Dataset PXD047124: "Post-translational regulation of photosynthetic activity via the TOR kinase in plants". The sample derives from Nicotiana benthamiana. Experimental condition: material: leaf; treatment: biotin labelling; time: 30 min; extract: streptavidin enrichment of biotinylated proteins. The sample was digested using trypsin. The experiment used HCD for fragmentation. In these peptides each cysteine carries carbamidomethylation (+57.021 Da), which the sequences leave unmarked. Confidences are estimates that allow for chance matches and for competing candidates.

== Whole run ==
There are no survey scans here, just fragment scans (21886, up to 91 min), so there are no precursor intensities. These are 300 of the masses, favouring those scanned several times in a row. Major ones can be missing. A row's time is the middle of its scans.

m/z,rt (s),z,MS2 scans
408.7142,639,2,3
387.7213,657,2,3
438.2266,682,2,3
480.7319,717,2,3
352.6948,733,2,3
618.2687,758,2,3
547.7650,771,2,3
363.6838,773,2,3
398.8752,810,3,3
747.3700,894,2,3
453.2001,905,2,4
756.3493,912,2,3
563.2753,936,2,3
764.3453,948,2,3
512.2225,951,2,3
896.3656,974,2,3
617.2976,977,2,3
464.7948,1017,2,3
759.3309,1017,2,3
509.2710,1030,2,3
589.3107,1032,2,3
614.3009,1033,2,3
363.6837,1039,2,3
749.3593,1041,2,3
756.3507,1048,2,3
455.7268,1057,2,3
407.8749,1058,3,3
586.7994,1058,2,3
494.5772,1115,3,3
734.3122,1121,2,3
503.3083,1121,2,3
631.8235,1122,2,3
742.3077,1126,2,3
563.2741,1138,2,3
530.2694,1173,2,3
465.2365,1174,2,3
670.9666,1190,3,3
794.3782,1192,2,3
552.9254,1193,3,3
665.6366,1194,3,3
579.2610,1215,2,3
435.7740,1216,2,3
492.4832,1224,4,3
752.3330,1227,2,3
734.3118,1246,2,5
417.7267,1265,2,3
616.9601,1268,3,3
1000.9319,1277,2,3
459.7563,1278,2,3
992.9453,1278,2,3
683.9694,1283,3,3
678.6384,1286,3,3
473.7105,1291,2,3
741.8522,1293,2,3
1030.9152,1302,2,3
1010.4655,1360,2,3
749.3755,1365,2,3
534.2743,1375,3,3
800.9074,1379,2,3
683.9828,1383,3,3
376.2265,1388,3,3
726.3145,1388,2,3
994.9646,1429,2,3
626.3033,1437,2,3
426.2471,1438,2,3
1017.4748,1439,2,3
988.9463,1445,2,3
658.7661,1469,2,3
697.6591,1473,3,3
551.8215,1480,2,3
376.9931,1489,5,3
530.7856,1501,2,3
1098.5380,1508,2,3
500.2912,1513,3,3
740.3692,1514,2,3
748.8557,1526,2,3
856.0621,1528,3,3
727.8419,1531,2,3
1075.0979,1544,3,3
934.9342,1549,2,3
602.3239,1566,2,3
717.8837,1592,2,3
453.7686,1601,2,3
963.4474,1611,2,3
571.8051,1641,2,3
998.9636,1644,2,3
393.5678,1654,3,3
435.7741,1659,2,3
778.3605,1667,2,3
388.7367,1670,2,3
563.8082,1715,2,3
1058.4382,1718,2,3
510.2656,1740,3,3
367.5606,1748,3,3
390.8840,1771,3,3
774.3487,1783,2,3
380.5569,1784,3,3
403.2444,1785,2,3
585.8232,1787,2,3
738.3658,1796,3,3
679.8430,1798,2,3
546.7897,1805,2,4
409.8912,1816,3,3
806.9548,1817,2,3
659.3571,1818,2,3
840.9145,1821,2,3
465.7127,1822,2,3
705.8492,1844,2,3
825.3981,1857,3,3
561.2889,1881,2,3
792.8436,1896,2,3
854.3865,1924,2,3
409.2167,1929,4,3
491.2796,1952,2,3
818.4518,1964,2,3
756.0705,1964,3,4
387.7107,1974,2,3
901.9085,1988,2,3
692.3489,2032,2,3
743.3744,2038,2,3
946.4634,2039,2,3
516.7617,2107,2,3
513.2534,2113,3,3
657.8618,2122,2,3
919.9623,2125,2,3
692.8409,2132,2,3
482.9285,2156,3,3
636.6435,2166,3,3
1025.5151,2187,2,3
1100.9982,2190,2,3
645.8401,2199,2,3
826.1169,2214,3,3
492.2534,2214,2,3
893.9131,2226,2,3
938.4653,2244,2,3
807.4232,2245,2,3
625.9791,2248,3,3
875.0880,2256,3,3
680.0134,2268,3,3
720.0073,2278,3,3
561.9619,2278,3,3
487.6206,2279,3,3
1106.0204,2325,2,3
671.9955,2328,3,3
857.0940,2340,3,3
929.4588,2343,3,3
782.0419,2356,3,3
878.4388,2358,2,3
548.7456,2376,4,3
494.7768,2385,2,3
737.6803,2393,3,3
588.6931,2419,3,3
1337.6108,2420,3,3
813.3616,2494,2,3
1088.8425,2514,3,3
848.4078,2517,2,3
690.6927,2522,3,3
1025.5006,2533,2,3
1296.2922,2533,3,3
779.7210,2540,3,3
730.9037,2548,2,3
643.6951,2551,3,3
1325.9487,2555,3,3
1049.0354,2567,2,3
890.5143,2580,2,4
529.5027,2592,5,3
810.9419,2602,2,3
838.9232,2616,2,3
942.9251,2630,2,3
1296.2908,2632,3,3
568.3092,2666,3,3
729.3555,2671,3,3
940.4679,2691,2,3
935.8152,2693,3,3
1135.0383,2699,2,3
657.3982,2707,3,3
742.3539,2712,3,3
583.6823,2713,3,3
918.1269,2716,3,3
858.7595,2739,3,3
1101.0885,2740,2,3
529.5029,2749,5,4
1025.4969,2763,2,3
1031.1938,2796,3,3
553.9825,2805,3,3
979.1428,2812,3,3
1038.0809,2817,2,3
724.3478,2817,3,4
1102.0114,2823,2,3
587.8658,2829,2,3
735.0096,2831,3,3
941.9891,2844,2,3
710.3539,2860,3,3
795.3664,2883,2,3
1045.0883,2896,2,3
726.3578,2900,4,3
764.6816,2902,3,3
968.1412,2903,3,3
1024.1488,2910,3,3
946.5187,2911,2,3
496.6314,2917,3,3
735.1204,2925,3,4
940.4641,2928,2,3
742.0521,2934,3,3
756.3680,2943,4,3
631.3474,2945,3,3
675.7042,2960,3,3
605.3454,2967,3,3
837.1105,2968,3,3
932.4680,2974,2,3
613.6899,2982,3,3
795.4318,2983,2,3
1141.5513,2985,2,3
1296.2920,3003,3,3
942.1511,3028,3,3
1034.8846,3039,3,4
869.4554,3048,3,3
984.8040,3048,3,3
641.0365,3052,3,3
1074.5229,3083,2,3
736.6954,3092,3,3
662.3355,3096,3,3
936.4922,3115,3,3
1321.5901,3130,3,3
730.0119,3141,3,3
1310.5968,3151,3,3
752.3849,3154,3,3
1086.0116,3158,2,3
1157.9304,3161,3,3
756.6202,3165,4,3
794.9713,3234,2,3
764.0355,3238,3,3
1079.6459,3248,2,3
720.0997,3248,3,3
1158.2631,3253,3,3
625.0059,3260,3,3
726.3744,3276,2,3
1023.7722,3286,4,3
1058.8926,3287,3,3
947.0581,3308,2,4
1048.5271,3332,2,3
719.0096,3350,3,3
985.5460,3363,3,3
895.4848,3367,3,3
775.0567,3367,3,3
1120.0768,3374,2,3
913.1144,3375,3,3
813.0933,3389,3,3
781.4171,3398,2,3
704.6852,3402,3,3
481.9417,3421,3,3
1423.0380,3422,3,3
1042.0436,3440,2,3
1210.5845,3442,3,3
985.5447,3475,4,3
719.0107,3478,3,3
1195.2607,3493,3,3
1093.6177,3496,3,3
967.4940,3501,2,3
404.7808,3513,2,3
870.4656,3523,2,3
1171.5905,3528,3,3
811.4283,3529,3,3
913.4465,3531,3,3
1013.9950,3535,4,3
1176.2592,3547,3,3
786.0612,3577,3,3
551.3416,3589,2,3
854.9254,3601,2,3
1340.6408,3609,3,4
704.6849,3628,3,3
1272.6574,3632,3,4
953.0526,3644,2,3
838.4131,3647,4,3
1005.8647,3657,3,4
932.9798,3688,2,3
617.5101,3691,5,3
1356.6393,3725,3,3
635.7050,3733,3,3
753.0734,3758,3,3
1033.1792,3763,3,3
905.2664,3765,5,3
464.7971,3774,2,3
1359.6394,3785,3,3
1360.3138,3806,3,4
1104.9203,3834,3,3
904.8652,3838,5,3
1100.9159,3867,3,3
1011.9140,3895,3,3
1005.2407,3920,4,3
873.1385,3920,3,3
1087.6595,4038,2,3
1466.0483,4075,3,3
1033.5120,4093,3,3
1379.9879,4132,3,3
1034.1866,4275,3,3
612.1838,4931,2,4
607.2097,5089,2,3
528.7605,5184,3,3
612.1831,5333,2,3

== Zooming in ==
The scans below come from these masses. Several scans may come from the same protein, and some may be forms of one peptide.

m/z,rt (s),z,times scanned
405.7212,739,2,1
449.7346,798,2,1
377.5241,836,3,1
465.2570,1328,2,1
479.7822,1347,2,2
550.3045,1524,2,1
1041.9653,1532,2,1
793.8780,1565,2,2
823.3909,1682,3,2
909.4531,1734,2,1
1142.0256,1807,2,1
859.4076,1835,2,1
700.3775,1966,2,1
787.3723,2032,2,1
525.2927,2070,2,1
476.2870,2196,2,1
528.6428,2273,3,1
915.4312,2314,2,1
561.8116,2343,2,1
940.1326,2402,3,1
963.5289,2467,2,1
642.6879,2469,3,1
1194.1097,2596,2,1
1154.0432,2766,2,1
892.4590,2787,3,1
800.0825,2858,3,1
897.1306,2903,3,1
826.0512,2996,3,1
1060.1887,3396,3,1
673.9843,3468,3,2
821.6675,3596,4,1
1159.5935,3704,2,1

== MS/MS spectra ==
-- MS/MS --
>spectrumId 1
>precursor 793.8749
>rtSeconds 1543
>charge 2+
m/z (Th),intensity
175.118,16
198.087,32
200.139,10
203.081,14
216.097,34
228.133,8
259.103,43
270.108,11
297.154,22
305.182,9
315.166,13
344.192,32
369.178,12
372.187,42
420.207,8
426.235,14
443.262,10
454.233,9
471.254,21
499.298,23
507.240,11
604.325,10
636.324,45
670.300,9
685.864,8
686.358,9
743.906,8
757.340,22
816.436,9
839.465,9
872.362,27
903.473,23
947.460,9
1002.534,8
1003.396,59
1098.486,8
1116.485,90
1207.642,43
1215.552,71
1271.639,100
Top hit: GSNIVIMDSYSDSAK 0.99
Fragment annotation:
ion	m/z
y10	1116.485
y11	1215.552
y9	1003.396
b3	259.103
b4	372.187
a4	344.192
y8	872.362
y7	757.340
b5	471.254
y5	507.240
a5	443.262
y2-H2O	200.139
y6	670.300
y3	305.182
b5-NH3	454.233
internal NI	228.133
y4	420.207
Likely co-fragmented peptide: NTVPGDVSAM[Oxidation]VPGGIR/2 at m/z 793.40, with y1 175.118, b2 216.097, b3 315.166, y5 499.298, y8 816.436, y9 903.473, y10 1002.534, y13 1271.639

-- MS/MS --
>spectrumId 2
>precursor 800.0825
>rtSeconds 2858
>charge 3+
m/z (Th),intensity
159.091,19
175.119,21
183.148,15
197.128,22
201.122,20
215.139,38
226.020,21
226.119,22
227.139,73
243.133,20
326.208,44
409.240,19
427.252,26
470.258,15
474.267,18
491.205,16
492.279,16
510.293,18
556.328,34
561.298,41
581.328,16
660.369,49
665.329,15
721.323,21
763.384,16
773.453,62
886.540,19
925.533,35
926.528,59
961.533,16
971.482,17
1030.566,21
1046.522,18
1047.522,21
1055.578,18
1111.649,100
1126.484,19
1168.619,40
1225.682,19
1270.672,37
Top hit: [Acetyl]-ALVTTAEVCDANPQLIVSGELR 0.99
Fragment annotation:
ion	m/z
y10	1111.649
b2	227.139
y7	773.453
y6	660.369
b3	326.208
y5	561.298
internal EL-CO	215.139
y10++	556.328
b4	427.252
internal PQ	226.119
y1	175.119
internal VT	201.122
internal EL	243.133
y11	1225.682
b4-H2O	409.240
y8	886.540
y4	474.267
b5-H2O	510.293
b6-H2O	581.328

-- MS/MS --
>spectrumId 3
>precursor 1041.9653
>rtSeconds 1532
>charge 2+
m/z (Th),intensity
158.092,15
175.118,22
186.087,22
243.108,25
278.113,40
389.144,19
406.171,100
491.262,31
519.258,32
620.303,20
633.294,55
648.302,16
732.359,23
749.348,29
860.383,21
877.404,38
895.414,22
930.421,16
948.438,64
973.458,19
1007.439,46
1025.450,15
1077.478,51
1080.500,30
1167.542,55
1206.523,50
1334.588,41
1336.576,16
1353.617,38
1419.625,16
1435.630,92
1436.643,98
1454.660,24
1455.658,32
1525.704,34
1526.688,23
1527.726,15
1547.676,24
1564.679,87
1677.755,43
Top hit: YNQLETQEEAQEETGWK 0.99
Fragment annotation:
ion	m/z
b3	406.171
y12 isotope	1436.643
y12	1435.630
y13	1564.679
y8	948.438
y9	1077.478
b10	1206.523
y14	1677.755
b11	1334.588
b2	278.113
b7	877.404
b4	519.258
y4	491.262
b6	749.348
internal NQ	243.108
b7-NH3	860.383
y5	620.303
b3-NH3	389.144
b5	648.302
y8-H2O	930.421

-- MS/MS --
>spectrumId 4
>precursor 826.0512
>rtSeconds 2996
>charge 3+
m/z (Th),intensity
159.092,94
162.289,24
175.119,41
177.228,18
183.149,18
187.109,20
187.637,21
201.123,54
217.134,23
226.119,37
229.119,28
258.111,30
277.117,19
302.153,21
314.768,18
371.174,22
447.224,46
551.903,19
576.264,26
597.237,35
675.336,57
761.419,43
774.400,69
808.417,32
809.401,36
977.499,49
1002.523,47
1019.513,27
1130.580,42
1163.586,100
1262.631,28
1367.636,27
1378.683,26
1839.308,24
Top hit: DGYNFVYPFGWQEVVVEGQDK 0.90
Fragment annotation:
ion	m/z
immonium W	159.092
y7	774.400
y6	675.336
y9	1002.523
y4	447.224
y10	1130.580
y14++	809.401
b5	597.237
y5	576.264
internal PFG	302.153

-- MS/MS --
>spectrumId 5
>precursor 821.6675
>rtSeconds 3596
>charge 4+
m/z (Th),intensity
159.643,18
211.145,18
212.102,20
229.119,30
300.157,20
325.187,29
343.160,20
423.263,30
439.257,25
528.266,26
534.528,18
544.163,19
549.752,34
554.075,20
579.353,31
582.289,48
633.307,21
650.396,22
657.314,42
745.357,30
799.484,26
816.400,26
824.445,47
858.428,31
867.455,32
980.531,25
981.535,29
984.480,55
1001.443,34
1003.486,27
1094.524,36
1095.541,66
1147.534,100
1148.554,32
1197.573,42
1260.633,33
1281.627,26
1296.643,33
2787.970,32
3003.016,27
Top hit: EAVEVEPILDALPNLEQYIYCSSAGVYLK 0.90
Fragment annotation:
ion	m/z
y10	1147.534
b10	1095.541
y9	984.480
internal PNLEQ	582.289
y8	824.445
b6	657.314
y11	1260.633
b8	867.455
y5	579.353
y3	423.263
internal VE	229.119
internal PNLEQY	745.357
b9 isotope	981.535
internal LPN	325.187
b5	528.266
b9	980.531
internal VEPI	439.257
y6	650.396
b3	300.157
internal PN	212.102
internal PI	211.145

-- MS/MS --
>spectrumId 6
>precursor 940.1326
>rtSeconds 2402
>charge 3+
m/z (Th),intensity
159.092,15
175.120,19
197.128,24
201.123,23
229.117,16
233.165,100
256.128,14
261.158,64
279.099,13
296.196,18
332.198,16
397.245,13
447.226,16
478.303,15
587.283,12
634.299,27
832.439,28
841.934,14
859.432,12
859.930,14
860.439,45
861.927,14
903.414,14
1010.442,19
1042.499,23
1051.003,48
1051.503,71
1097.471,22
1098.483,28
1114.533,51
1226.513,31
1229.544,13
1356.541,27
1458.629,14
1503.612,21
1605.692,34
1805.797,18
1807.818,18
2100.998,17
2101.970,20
Top hit: FIADASIPVVTVFDNDPNNHEYVNK 0.90
Fragment annotation:
ion	m/z
a2	233.165
y18++ isotope	1051.503
b2	261.158
y9	1114.533
y18++	1051.003
y13	1605.692
internal PV	197.128
internal SI	201.123
y18-NH3++	1042.499
y15	1805.797
internal PVV	296.196
y18	2100.998
b3	332.198
b4	447.226
y12	1458.629
y15++	903.414
y10	1229.544
internal SIPV	397.245
b6-H2O	587.283

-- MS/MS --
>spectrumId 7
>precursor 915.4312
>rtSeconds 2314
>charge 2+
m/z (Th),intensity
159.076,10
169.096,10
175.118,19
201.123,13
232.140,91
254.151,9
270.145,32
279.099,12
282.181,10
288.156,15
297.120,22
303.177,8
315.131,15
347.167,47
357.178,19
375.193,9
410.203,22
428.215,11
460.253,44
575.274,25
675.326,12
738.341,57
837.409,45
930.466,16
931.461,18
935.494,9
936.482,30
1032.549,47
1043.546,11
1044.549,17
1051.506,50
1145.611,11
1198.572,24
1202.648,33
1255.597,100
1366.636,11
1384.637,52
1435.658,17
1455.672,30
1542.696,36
Top hit: SSLSAEGFDVVYDIN[Deamidated]GR 0.99
Fragment annotation:
ion	m/z
b12	1255.597
y2	232.140
y6	738.341
y12	1384.637
y9	1051.506
y3	347.167
y7	837.409
y4	460.253
y14	1542.696
b3-H2O	270.145
y13	1455.672
y8	936.482
b6	575.274
y10	1198.572
b4-H2O	357.178
y1	175.118
b3	288.156
internal SL	201.123
internal YD	279.099
b5-H2O	428.215
y12-H2O	1366.636
internal SA	159.076

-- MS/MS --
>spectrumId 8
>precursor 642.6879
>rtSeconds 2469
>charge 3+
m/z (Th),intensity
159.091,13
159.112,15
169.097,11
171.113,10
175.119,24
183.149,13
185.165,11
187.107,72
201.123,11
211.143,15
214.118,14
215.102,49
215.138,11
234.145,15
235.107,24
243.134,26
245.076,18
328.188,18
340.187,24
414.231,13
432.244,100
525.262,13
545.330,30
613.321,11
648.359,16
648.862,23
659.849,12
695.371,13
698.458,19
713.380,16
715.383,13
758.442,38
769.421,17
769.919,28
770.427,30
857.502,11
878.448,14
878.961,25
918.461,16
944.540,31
Top hit: DVIEPLESVSVNVIPTSK 0.90
Fragment annotation:
ion	m/z
y4	432.244
a2	187.107
b2	215.102
y7	758.442
y9	944.540
y5	545.330
internal IE	243.134
internal IEP	340.187
b3	328.188
y2	234.145
internal PL	211.143
internal VN	214.118
y4-H2O	414.231
internal PL-CO	183.149
y8	857.502
internal PLESVS	613.321
internal IE-CO	215.138

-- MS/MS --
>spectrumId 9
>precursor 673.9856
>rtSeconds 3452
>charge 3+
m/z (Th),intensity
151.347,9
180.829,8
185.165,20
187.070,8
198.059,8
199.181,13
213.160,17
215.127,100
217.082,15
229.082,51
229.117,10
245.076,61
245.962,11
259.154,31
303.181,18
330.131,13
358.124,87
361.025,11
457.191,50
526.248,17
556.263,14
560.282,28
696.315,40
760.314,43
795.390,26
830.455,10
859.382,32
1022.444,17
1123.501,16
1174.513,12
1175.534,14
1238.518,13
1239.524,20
Top hit: [Acetyl]-ADEVVLLDTYVSM[Oxidation]FGM[Oxidation]R 0.99
Fragment annotation:
ion	m/z
b3	358.124
internal DE	245.076
b2	229.082
b4	457.191
y6	760.314
y6-CH4SO	696.315
y7	859.382
internal VL-CO	185.165
internal VL	213.160
y4	526.248
y8	1022.444
y9	1123.501
internal DT	217.082
b5	556.263
y10	1238.518
a3	330.131
internal EV	229.117

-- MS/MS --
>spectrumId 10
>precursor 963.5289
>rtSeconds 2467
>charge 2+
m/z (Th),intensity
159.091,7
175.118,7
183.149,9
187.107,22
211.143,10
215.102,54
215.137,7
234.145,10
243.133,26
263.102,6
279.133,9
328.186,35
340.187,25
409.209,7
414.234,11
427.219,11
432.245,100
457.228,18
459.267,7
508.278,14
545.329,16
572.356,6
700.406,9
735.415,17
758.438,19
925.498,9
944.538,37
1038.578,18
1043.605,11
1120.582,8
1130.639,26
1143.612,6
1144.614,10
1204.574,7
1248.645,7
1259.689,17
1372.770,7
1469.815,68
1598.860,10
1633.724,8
Same neutral mass as scan 8, in a different charge state and at about the same time. The peaks in common include scan 8's b2, b3, y2, y4, y5, y7 and y9.
Top hit: DVIEPLESVSVNVIPTSK 0.99
Fragment annotation:
ion	m/z
y4	432.245
y14	1469.815
b2	215.102
y9	944.538
b3	328.186
y11	1130.639
internal IE	243.133
internal IEP	340.187
a2	187.107
y7	758.438
b4	457.228
y12	1259.689
y14++	735.415
y5	545.329
internal PLES	427.219
y10	1043.605
y4-H2O	414.234
internal PL	211.143
y2	234.145
y15	1598.860
internal PL-CO	183.149
internal IE-CO	215.137
y13	1372.770

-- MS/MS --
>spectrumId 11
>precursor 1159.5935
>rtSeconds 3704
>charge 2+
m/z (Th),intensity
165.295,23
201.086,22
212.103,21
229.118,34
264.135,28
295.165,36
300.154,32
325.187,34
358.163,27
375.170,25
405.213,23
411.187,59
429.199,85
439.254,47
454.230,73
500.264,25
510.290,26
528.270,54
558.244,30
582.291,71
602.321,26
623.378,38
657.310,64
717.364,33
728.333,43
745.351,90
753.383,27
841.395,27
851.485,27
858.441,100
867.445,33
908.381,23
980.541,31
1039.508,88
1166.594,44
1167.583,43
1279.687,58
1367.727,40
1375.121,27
Relative to scan 5, this peptide measures about 965.47 Da lighter. Shared peaks include that scan's b3, b5, b6, b8 and b9. Shifted by that mass: that scan's y11 to 295.165 (y2 here).
Top hit: EAVEVEPILDALPNLEQYIY 0.99
Fragment annotation:
ion	m/z
internal PNLEQY	745.351
y8	1039.508
b4	429.199
internal PNLE	454.230
internal PNLEQ	582.291
b6	657.310
b4-H2O	411.187
b12	1279.687
b5	528.270
internal VEPI	439.254
b11	1166.594
internal PILDAL	623.378
y2	295.165
internal LPN	325.187
b8	867.445
b3	300.154
b9	980.541
internal EVE	358.163
internal PILDA	510.290
internal QYI	405.213
b2	201.086

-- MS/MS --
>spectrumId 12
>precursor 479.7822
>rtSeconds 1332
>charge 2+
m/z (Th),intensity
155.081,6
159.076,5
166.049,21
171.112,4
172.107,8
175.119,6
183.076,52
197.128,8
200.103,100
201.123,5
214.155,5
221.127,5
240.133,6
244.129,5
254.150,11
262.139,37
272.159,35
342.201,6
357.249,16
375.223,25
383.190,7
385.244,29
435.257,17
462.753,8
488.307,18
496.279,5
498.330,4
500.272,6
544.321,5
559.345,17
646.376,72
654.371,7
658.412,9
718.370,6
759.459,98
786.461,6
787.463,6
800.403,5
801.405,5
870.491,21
Top hit: AQISALIDK 0.99
Fragment annotation:
ion	m/z
b2	200.103
y7	759.459
y6	646.376
b2-NH3	183.076
y2	262.139
internal ISA	272.159
internal ISAL	385.244
y3	375.223
y8-NH3	870.491
y4	488.307
y8-H2O++	435.257
y5	559.345
internal ISA-H2O	254.150
a2	172.107
b4-NH3	383.190
internal LID	342.201
internal SA	159.076
internal IS	201.123
y2-H2O	244.129

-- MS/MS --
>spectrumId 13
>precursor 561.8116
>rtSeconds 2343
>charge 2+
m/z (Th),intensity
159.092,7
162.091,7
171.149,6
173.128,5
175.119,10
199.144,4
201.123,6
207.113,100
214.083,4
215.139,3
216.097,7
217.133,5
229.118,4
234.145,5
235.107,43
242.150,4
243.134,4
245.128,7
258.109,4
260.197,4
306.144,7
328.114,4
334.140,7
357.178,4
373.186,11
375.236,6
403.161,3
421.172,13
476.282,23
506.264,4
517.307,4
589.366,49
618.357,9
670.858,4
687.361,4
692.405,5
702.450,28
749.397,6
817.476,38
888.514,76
Top hit: SFADIITSIR 0.99
Fragment annotation:
ion	m/z
a2	207.113
y8	888.514
y5	589.366
b2	235.107
y7	817.476
y6	702.450
y4	476.282
b4	421.172
y1	175.119
b3	306.144
internal FAD	334.140
internal SI	201.123
y3	375.236
internal SI-CO	173.128
internal DI	229.118
b4-H2O	403.161
internal IT	215.139

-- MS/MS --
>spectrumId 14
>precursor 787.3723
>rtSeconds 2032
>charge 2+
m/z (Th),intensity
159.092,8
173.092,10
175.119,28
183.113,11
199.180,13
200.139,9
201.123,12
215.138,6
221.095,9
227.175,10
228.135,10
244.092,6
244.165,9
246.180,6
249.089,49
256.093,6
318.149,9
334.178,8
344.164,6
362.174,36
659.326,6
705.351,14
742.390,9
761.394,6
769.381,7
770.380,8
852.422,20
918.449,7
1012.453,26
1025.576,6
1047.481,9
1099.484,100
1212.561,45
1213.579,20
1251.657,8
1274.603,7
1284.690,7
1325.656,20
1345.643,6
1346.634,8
Top hit: M[Oxidation]TLISCFGEISGSR 0.99
Fragment annotation:
ion	m/z
y10	1099.484
b2	249.089
y11	1212.561
b3	362.174
y1	175.119
y9	1012.453
y12	1325.656
y8	852.422
y7	705.351
internal LI-CO	199.180
internal IS	201.123
internal IS-H2O	183.113
internal LI	227.175
a2	221.095
a3	334.178
b3-H2O	344.164
internal TL	215.138

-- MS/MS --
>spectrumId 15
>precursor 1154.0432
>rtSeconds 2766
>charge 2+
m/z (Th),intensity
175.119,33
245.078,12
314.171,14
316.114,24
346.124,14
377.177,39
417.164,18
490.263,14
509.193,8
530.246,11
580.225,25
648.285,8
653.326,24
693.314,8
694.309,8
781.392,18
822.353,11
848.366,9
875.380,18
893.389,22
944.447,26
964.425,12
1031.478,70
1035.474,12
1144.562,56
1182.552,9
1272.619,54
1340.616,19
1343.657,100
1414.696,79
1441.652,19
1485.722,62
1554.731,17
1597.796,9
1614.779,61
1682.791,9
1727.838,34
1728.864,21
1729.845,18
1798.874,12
Top hit: YTDEALEAAAQLSYQYISDR 0.99
Fragment annotation:
ion	m/z
y11	1343.657
y12	1414.696
y8	1031.478
y13	1485.722
y14	1614.779
y9	1144.562
y10	1272.619
y3	377.177
y1	175.119
y7	944.447
b5	580.225
y5	653.326
internal DEA	316.114
b8	893.389
internal TDEA	417.164
b8-H2O	875.380
y4	490.263
internal TDE	346.124
internal EAL	314.171
b9	964.425
internal DE	245.078
b7	822.353
b4	509.193
b6	693.314

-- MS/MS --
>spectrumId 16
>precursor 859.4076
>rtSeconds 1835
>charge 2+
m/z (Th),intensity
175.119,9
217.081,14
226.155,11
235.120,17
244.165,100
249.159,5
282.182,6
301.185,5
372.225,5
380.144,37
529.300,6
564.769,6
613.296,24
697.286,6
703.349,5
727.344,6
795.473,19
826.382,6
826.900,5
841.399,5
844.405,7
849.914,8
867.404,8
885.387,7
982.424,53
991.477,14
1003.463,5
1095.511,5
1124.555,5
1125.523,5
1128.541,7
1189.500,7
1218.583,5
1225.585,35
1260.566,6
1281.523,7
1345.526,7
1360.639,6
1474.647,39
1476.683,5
Top hit: TDYLPHFEADAVDPK 0.99
Fragment annotation:
ion	m/z
y2	244.165
b13	1474.647
b3	380.144
y11	1225.585
y11++	613.296
internal PH	235.120
y9	991.477
b2	217.081
y2-H2O	226.155
b10	1189.500
y10	1128.541
y8	844.405
b6	727.344
b11	1260.566
y10++	564.769
y5	529.300
y8-H2O	826.382
b8	1003.463

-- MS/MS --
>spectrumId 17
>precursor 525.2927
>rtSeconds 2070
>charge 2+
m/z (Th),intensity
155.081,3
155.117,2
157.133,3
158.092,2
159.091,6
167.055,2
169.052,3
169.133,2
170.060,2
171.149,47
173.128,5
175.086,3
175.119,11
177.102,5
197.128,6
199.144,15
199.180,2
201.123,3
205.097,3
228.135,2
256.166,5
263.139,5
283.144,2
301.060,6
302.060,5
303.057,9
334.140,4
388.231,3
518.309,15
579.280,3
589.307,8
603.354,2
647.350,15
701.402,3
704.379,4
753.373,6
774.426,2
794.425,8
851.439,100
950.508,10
Top hit: VVGFEVRPF 0.99
Fragment annotation:
ion	m/z
y7	851.439
a2	171.149
b2	199.144
y4	518.309
y5	647.350
y8	950.508
y6	794.425
y2	263.139
internal GF-CO	177.102
b3	256.166
internal GFE	334.140
internal GF	205.097

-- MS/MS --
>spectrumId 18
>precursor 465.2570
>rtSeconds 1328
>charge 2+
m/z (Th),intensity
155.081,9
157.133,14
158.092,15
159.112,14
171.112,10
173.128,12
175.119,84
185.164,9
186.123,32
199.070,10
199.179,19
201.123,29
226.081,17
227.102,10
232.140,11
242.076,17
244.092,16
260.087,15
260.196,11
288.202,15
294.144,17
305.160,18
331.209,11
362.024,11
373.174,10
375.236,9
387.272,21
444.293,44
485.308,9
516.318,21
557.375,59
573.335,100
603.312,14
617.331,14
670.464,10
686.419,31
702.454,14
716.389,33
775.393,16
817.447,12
Top hit: ENLGEVLR 0.99
Fragment annotation:
ion	m/z
y5	573.335
y1	175.119
y6	686.419
y3	387.272
y4	516.318
b2-H2O	226.081
b2	244.092
y1-NH3	158.092
y2	288.202
Likely co-fragmented peptide: GSDIIIVGR/2 at m/z 465.27, with y2 232.140, b3 260.087, y3 331.209, b4 373.174, y4 444.293, y5 557.375, y6 670.464

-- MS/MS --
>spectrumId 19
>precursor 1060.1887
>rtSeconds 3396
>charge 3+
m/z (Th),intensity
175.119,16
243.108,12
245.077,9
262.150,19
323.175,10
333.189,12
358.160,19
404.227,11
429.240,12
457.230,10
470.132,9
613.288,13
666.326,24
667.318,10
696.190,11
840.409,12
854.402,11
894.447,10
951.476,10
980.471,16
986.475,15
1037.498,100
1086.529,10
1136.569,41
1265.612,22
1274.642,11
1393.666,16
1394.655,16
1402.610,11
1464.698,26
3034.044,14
Top hit: EDIVSSLNQVESAVNQAQEVGSNIFDAASR with an M+1 precursor 0.80; or EDIVSSLNQVESAVNQAQQ[Deamidated]VGSNIFDAASR with an M+1 precursor 0.10
Fragment annotation (best match):
ion	m/z
y10	1037.498
y11	1136.569
y14	1464.698
y6	666.326
y12	1265.612
b3	358.160
y2	262.150
y1	175.119
y9	980.471
y13	1393.666
b9	986.475
b6-H2O	613.288
y3	333.189
internal NQ	243.108
b8-H2O	840.409
y4	404.227
y17-H2O++	894.447
b4	457.230
b2	245.077

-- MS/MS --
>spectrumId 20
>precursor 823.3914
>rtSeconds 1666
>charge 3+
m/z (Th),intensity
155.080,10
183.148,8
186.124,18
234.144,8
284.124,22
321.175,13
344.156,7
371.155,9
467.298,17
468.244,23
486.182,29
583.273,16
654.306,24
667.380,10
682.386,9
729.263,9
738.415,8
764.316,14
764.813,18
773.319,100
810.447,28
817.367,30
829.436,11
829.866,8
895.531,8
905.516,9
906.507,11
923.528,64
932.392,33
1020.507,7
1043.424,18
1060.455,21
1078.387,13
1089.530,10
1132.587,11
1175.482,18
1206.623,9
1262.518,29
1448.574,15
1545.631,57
Top hit: GKAPISQQLPGESDQDYADFSSK 0.99
Fragment annotation:
ion	m/z
y14++	773.319
b9	923.528
y14	1545.631
y8	932.392
y7	817.367
internal PGESD	486.182
y11	1262.518
b8	810.447
y6	654.306
y4	468.244
internal PGE	284.124
y9	1060.455
y10	1175.482
y9-NH3	1043.424
y14-NH3++	764.813
b2	186.124
b5	467.298
y5	583.273
y13	1448.574
y14-H2O++	764.316
y3	321.175
b9-NH3	906.507
internal PG	155.080
internal PISQQL	667.380
internal PGES	371.155
b9-H2O	905.516
b7	682.386
y15++	829.866
y2	234.144
a9	895.531
internal SQQ	344.156

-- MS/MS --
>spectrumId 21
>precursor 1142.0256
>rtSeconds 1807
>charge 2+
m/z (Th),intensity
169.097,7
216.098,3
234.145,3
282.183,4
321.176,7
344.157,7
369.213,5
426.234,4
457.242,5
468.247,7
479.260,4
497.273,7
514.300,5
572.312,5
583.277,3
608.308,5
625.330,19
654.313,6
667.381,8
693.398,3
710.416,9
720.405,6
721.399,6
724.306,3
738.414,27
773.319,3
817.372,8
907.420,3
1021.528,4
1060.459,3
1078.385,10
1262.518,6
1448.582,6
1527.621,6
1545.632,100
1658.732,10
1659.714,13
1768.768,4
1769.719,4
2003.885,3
Compared with scan 20, the neutral mass is about 185.12 Da lighter. The peaks in common include scan 20's y5, y6, y7, y9, y11, y13, y14 and y14++. Moved by the same mass: that scan's b5 to 282.183 (b3 here), b7 to 497.273 (b5 here), b8 to 625.330 (b6 here), b9 to 738.414 (b7 here).
Top hit: APISQQLPGESDQDYADFSSK 0.99
Fragment annotation:
ion	m/z
y14	1545.632
b7	738.414
b6	625.330
y15	1658.732
a7	710.416
internal PISQQL	667.381
y7	817.372
y3	321.176
b5	497.273
y4	468.247
internal SQQ	344.157
b2	169.097
y11	1262.518
y13	1448.582
b7-H2O	720.405
y14-H2O	1527.621
y6	654.313
b4	369.213
b6-NH3	608.308
internal ISQQ	457.242
internal PISQ	426.234
b3	282.183
y16-H2O	1768.768
b10	1021.528
b5-H2O	479.260
internal SQ	216.098
y5	583.277
y2	234.145
y9	1060.459
y14++	773.319

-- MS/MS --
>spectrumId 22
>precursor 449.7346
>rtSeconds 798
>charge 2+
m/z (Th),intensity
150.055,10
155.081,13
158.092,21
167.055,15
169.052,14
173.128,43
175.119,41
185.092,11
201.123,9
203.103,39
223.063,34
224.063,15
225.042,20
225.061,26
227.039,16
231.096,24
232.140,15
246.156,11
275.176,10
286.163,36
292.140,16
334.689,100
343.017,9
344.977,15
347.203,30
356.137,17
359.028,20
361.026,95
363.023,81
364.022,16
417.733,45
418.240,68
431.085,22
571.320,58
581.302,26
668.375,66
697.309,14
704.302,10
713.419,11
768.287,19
Top hit: TEPPLEGR 0.95
Fragment annotation:
ion	m/z
y6++	334.689
y6	668.375
y5	571.320
y1	175.119
a2	203.103
y5++	286.163
b2	231.096
y1-NH3	158.092
y2	232.140

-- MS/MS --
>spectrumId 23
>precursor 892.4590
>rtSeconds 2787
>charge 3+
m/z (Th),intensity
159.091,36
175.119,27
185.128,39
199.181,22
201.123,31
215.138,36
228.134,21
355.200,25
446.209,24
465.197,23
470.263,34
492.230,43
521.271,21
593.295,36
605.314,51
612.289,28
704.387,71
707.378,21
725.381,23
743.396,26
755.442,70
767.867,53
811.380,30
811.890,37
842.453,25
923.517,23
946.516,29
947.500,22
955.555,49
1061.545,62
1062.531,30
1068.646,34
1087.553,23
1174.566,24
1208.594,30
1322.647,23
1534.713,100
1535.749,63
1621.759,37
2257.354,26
Top hit: LASTPSSVVVLSPDNFDEIVLDETK 0.50; or IASTPSSVVVLSPDNFDEIVLDETK 0.50
The sequence fits with Ile and with Leu.
Fragment annotation (best match):
ion	m/z
y13	1534.713
y6	704.387
y9	1061.545
y13++	767.867
y5	605.314
y4	492.230
b2	185.128
y14	1621.759
b5	470.263
internal LS	201.123
y14++	811.380
y10	1208.594
y8	946.516
b8	743.396
b9	842.453
b4-H2O	355.200
b8-H2O	725.381
y11	1322.647
b10-H2O	923.517

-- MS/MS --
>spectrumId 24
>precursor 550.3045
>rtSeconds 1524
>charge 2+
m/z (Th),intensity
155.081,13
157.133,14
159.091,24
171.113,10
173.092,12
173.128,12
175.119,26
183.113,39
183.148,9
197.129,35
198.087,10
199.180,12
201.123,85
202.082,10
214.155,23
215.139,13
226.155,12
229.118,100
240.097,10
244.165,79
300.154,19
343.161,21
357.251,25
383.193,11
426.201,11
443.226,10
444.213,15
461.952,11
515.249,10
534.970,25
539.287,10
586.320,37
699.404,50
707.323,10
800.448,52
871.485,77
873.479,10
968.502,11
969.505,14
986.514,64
Top hit: LDATLNDLPK 0.99
Fragment annotation:
ion	m/z
b2	229.118
a2	201.123
y2	244.165
y8	871.485
y9	986.514
y7	800.448
y6	699.404
y5	586.320
internal TL-H2O	197.129
y3	357.251
internal LND	343.161
b3	300.154
internal AT-H2O	155.081
internal TL	215.139
y2-H2O	226.155
internal AT	173.092
b4-H2O	383.193
y9-H2O	968.502

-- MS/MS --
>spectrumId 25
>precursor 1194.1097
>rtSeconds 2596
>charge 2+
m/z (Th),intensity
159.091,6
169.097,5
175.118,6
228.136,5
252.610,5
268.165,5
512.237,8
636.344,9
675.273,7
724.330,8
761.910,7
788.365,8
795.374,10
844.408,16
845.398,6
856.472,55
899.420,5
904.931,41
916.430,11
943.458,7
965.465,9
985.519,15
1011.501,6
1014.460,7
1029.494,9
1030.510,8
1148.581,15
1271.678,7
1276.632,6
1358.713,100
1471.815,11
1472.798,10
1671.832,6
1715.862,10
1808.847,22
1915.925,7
Top hit: ITAWNSDQLPIYEPGLEDVVK 0.90
Fragment annotation:
ion	m/z
y12	1358.713
y8	856.472
y10	1148.581
y9	985.519
b8	916.430
y13	1471.815
b9	1029.494
internal PGLED	512.237
b7	788.365
immonium W	159.091
b9-H2O	1011.501
b3-H2O	268.165

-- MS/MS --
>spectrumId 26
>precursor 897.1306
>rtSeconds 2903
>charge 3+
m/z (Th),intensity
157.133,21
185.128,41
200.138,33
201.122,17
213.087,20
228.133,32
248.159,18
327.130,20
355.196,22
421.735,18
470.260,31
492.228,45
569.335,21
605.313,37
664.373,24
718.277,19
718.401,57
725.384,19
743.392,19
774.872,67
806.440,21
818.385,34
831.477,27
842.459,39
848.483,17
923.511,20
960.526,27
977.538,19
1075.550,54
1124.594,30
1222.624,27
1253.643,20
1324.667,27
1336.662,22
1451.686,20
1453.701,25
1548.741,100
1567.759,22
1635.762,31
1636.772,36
Top hit: unassigned

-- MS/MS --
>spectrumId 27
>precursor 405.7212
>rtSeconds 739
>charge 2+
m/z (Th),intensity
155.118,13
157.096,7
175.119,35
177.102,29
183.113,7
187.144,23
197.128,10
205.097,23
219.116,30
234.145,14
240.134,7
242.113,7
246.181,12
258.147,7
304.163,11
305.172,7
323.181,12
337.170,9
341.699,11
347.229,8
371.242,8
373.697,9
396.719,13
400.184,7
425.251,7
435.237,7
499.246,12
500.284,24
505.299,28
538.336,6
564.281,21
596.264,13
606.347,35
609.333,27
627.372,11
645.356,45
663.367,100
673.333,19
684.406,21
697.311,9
Top hit: FGTTGTVK 0.99
Fragment annotation:
ion	m/z
y7	663.367
y7-H2O	645.356
y6	606.347
a2	177.102
y5	505.299
b2	205.097
parent-H2O++	396.719
y7-H2O++	323.181
y2	246.181
y3	347.229
internal GTV-H2O	240.134
internal GTV	258.147

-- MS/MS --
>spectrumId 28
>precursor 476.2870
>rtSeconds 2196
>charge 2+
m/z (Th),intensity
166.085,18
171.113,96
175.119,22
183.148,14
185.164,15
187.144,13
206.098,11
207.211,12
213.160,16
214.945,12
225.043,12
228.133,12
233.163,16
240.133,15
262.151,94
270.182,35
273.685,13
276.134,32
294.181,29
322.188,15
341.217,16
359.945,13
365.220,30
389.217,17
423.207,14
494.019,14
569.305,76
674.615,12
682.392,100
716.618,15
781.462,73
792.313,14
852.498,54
Top hit: VAVLGFAFK 0.99
Fragment annotation:
ion	m/z
y6	682.392
b2	171.113
y5	569.305
y7	781.462
y8	852.498
b3	270.182
internal GFA	276.134
y3	365.220
y2	294.181
internal LGFA	389.217
internal VL	213.160
internal AVLG	341.217
internal VL-CO	185.164

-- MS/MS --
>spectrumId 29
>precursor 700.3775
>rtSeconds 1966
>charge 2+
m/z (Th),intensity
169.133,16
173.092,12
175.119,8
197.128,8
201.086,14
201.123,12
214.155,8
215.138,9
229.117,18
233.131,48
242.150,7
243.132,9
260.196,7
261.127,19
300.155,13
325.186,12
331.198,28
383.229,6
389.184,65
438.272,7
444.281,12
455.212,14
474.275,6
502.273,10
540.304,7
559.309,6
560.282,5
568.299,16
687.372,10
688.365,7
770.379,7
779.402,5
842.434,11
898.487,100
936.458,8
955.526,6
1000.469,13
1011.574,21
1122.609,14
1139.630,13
Top hit: M[Oxidation]IQIPLEDLPSK 0.99
Fragment annotation:
ion	m/z
y8	898.487
b3	389.184
a2	233.131
y3	331.198
y9	1011.574
b2	261.127
internal DL	229.117
internal PLEDL	568.299
internal PLED	455.212
y10-NH3	1122.609
y10	1139.630
y4	444.281
internal DL-CO	201.123
b3-CH4SO	325.186
b4	502.273
internal LE	243.132
internal LE-CO	215.138
b2-CH4SO	197.128
internal IQ-CO	214.155
internal IQ	242.150
b4-CH4SO	438.272
y5	559.309
a4	474.275

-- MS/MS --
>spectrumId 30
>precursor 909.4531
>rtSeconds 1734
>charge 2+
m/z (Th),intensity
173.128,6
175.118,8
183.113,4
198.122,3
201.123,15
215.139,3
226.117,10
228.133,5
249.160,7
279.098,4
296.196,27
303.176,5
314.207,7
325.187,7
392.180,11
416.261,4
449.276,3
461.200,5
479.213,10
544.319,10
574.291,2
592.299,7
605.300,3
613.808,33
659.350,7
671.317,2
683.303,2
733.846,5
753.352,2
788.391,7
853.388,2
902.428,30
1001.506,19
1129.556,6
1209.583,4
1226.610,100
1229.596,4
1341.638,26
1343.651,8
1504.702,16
Top hit: LSIYDPQVNEDQIQR 0.99
Fragment annotation:
ion	m/z
y10	1226.610
y10++	613.808
y7	902.428
b3-H2O	296.196
y11	1341.638
y8	1001.506
y12	1504.702
b2	201.123
internal IYD	392.180
internal PQ	226.117
y4	544.319
internal SIYD	479.213
y1	175.118
b5	592.299
y6	788.391
y5	659.350
b3	314.207
internal PQV	325.187
a2	173.128
y9	1129.556
internal QV	228.133
y2	303.176
y10-NH3	1209.583
b2-H2O	183.113
y3	416.261
internal YD	279.098
y10-NH3++	605.300
internal PQ-CO	198.122
y11++	671.317
internal PQVNED	683.303
b5-H2O	574.291

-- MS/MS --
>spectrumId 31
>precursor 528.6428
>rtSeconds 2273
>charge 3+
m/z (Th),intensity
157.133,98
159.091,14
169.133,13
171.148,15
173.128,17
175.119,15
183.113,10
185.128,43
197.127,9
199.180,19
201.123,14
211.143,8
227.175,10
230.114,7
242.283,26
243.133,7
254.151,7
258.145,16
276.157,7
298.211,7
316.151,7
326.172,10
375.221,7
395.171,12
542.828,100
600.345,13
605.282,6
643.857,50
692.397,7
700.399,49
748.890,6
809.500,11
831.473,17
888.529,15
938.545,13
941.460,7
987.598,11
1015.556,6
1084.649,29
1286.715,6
Top hit: ALLSDPVFRPLVEK 0.99
Fragment annotation:
ion	m/z
y9++	542.828
a2	157.133
y11++	643.857
y12++	700.399
b2	185.128
y9	1084.649
internal LL-CO	199.180
internal LS-CO	173.128
y2-H2O	258.145
y7	888.529
internal LS	201.123
y10++	600.345
internal PV-CO	169.133
y8	987.598
internal LL	227.175
internal LS-H2O	183.113
internal PV	197.127
internal PL	211.143
b3	298.211
internal LSD	316.151
y2	276.157
y3	375.221
y11	1286.715

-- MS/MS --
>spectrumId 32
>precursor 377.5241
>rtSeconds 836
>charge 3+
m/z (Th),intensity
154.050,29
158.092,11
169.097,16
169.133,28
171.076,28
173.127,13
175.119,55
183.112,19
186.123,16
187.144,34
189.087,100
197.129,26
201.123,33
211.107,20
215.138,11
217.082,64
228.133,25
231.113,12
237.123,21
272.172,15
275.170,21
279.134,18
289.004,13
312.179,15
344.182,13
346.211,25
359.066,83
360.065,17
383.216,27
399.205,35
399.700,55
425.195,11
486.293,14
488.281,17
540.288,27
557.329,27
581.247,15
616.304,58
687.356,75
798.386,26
Top hit: SEVQFGHAGAK 0.99
Fragment annotation:
ion	m/z
a2	189.087
y7	687.356
b2	217.082
y8-NH3++	399.700
y2-NH3	201.123
y6	540.288
y8-NH3	798.386
y4	346.211
y3	275.170
y7++	344.182

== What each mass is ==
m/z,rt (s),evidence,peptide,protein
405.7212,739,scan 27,FGTTGTVK,NbCAS
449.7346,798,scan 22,TEPPLEGR,"L-ascorbate peroxidase 1, cytosolic (A0A1U7XD90)"
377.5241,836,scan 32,SEVQFGHAGAK,ATP citrate synthase (A0A1U7XHS1)
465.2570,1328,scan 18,ENLGEVLR,Transmembrane 9 superfamily member (A0A1U7VDB1)
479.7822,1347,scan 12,AQISALIDK,"ATP-dependent Clp protease ATP-binding subunit clpA homolog CD4B, chloroplastic-like (A0A1U7W5K1)"
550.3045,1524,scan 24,LDATLNDLPK,PDI2
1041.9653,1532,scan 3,YNQLETQEEAQEETGWK,Transmembrane 9 superfamily member (A0A1U7VDB1)
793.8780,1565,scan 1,GSNIVIMDSYSDSAK,NbCAS
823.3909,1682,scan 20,GKAPISQQLPGESDQDYADFSSK,"Chloroplast stem-loop binding protein of 41 kDa b, chloroplastic (A0A1S3Z334)"
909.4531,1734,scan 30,LSIYDPQVNEDQIQR,a variant or close relative of UDP-glucose 6-dehydrogenase (A0A1U7V771)
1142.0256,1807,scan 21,APISQQLPGESDQDYADFSSK,"Chloroplast stem-loop binding protein of 41 kDa b, chloroplastic (A0A1S3Z334)"
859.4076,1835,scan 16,TDYLPHFEADAVDPK,"Chloroplast stem-loop binding protein of 41 kDa b, chloroplastic (A0A1S3Z334)"
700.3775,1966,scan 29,M[Oxidation]IQIPLEDLPSK,NbCAS
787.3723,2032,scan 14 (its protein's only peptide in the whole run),M[Oxidation]TLISCFGEISGSR,orfB (rests on one peptide)
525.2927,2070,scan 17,VVGFEVRPF,Transmembrane 9 superfamily member (A0A1U7VDB1)
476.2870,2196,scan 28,VAVLGFAFK,a variant or close relative of UDP-glucose 6-dehydrogenase (A0A1U7V771)
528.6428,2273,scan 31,ALLSDPVFRPLVEK,"L-ascorbate peroxidase 1, cytosolic (A0A1U7XD90)"
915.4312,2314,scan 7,SSLSAEGFDVVYDIN[Deamidated]GR,"Chloroplast stem-loop binding protein of 41 kDa b, chloroplastic (A0A1S3Z334)"
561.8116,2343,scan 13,SFADIITSIR,psbE
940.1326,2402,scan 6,FIADASIPVVTVFDNDPNNHEYVNK,PDI2
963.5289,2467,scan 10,DVIEPLESVSVNVIPTSK,"PsbP-like protein 1, chloroplastic (A0A1U7YZF3)"
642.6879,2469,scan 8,DVIEPLESVSVNVIPTSK,"PsbP-like protein 1, chloroplastic (A0A1U7YZF3)"
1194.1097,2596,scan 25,ITAWNSDQLPIYEPGLEDVVK,a variant or close relative of UDP-glucose 6-dehydrogenase (A0A1U7V771)
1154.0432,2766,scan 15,YTDEALEAAAQLSYQYISDR,"ATP-dependent Clp protease ATP-binding subunit clpA homolog CD4B, chloroplastic-like (A0A1U7W5K1)"
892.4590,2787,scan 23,LASTPSSVVVLSPDNFDEIVLDETK (I or L uncertain),protein disulfide-isomerase (A0A1U7UN03)
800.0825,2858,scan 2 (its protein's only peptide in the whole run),[Acetyl]-ALVTTAEVCDANPQLIVSGELR,4-hydroxy-4-methyl-2-oxoglutarate aldolase (A0A1U7WW28) (rests on one peptide)
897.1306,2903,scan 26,not assigned,-
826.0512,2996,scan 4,DGYNFVYPFGWQEVVVEGQDK,"PsbP-like protein 1, chloroplastic (A0A1U7YZF3)"
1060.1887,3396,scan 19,EDIVSSLNQVESAVNQAQEVGSNIFDAASR with an M+1 precursor (uncertain),"NbCAS, if the peptide is right"
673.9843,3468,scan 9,[Acetyl]-ADEVVLLDTYVSM[Oxidation]FGM[Oxidation]R,GSTU4
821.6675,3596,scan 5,EAVEVEPILDALPNLEQYIYCSSAGVYLK,"Chloroplast stem-loop binding protein of 41 kDa b, chloroplastic (A0A1S3Z334)"
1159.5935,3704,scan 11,EAVEVEPILDALPNLEQYIY,"Chloroplast stem-loop binding protein of 41 kDa b, chloroplastic (A0A1S3Z334)"

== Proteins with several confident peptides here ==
- Scans 1, 27 and 29: 3 peptides of Calcium-sensing receptor (NbCAS, K7ZLE1, Nicotiana benthamiana). These scans cover residues 268-279, 308-322 and 380-387 of its 394 residues. Scan 19 may belong here too.
- Scans 3, 17 and 18: 3 peptides of Transmembrane 9 superfamily member (LOC104217499, A0A1U7VDB1, Nicotiana sylvestris). These scans cover residues 200-207, 318-326 and 432-448 of its 762 residues.
- Scans 4, 8 and 10: 2 peptides of PsbP-like protein 1, chloroplastic (LOC104249728, A0A1U7YZF3, Nicotiana sylvestris). These scans cover residues 96-116 and 120-137 of its 238 residues.
- Scans 5, 7, 11, 16, 20 and 21: 6 peptides of Chloroplast stem-loop binding protein of 41 kDa b, chloroplastic (LOC107782473, A0A1S3Z334, Nicotiana tabacum). These scans cover residues 86-108 and 124-184 of its 374 residues.
- Scans 6 and 24: 2 peptides of Protein disulfide-isomerase (PDI2, A0A9E7VCB0, Nicotiana benthamiana). These scans cover residues 235-259 and 429-438 of its 496 residues.
- Scans 12 and 15: 2 peptides of ATP-dependent Clp protease ATP-binding subunit clpA homolog CD4B, chloroplastic-like (LOC104220376, A0A1U7W5K1, Nicotiana sylvestris). These scans cover residues 458-477 and 543-551 of its 923 residues.
- Scans 22 and 31: 2 peptides of L-ascorbate peroxidase 1, cytosolic (LOC104232845, A0A1U7XD90, Nicotiana sylvestris). These scans cover residues 123-130 and 210-223 of its 250 residues.
- Scans 25, 28 and 30: 3 peptides of UDP-glucose 6-dehydrogenase (LOC104210395, A0A1U7V771, Nicotiana sylvestris) or of its close relatives.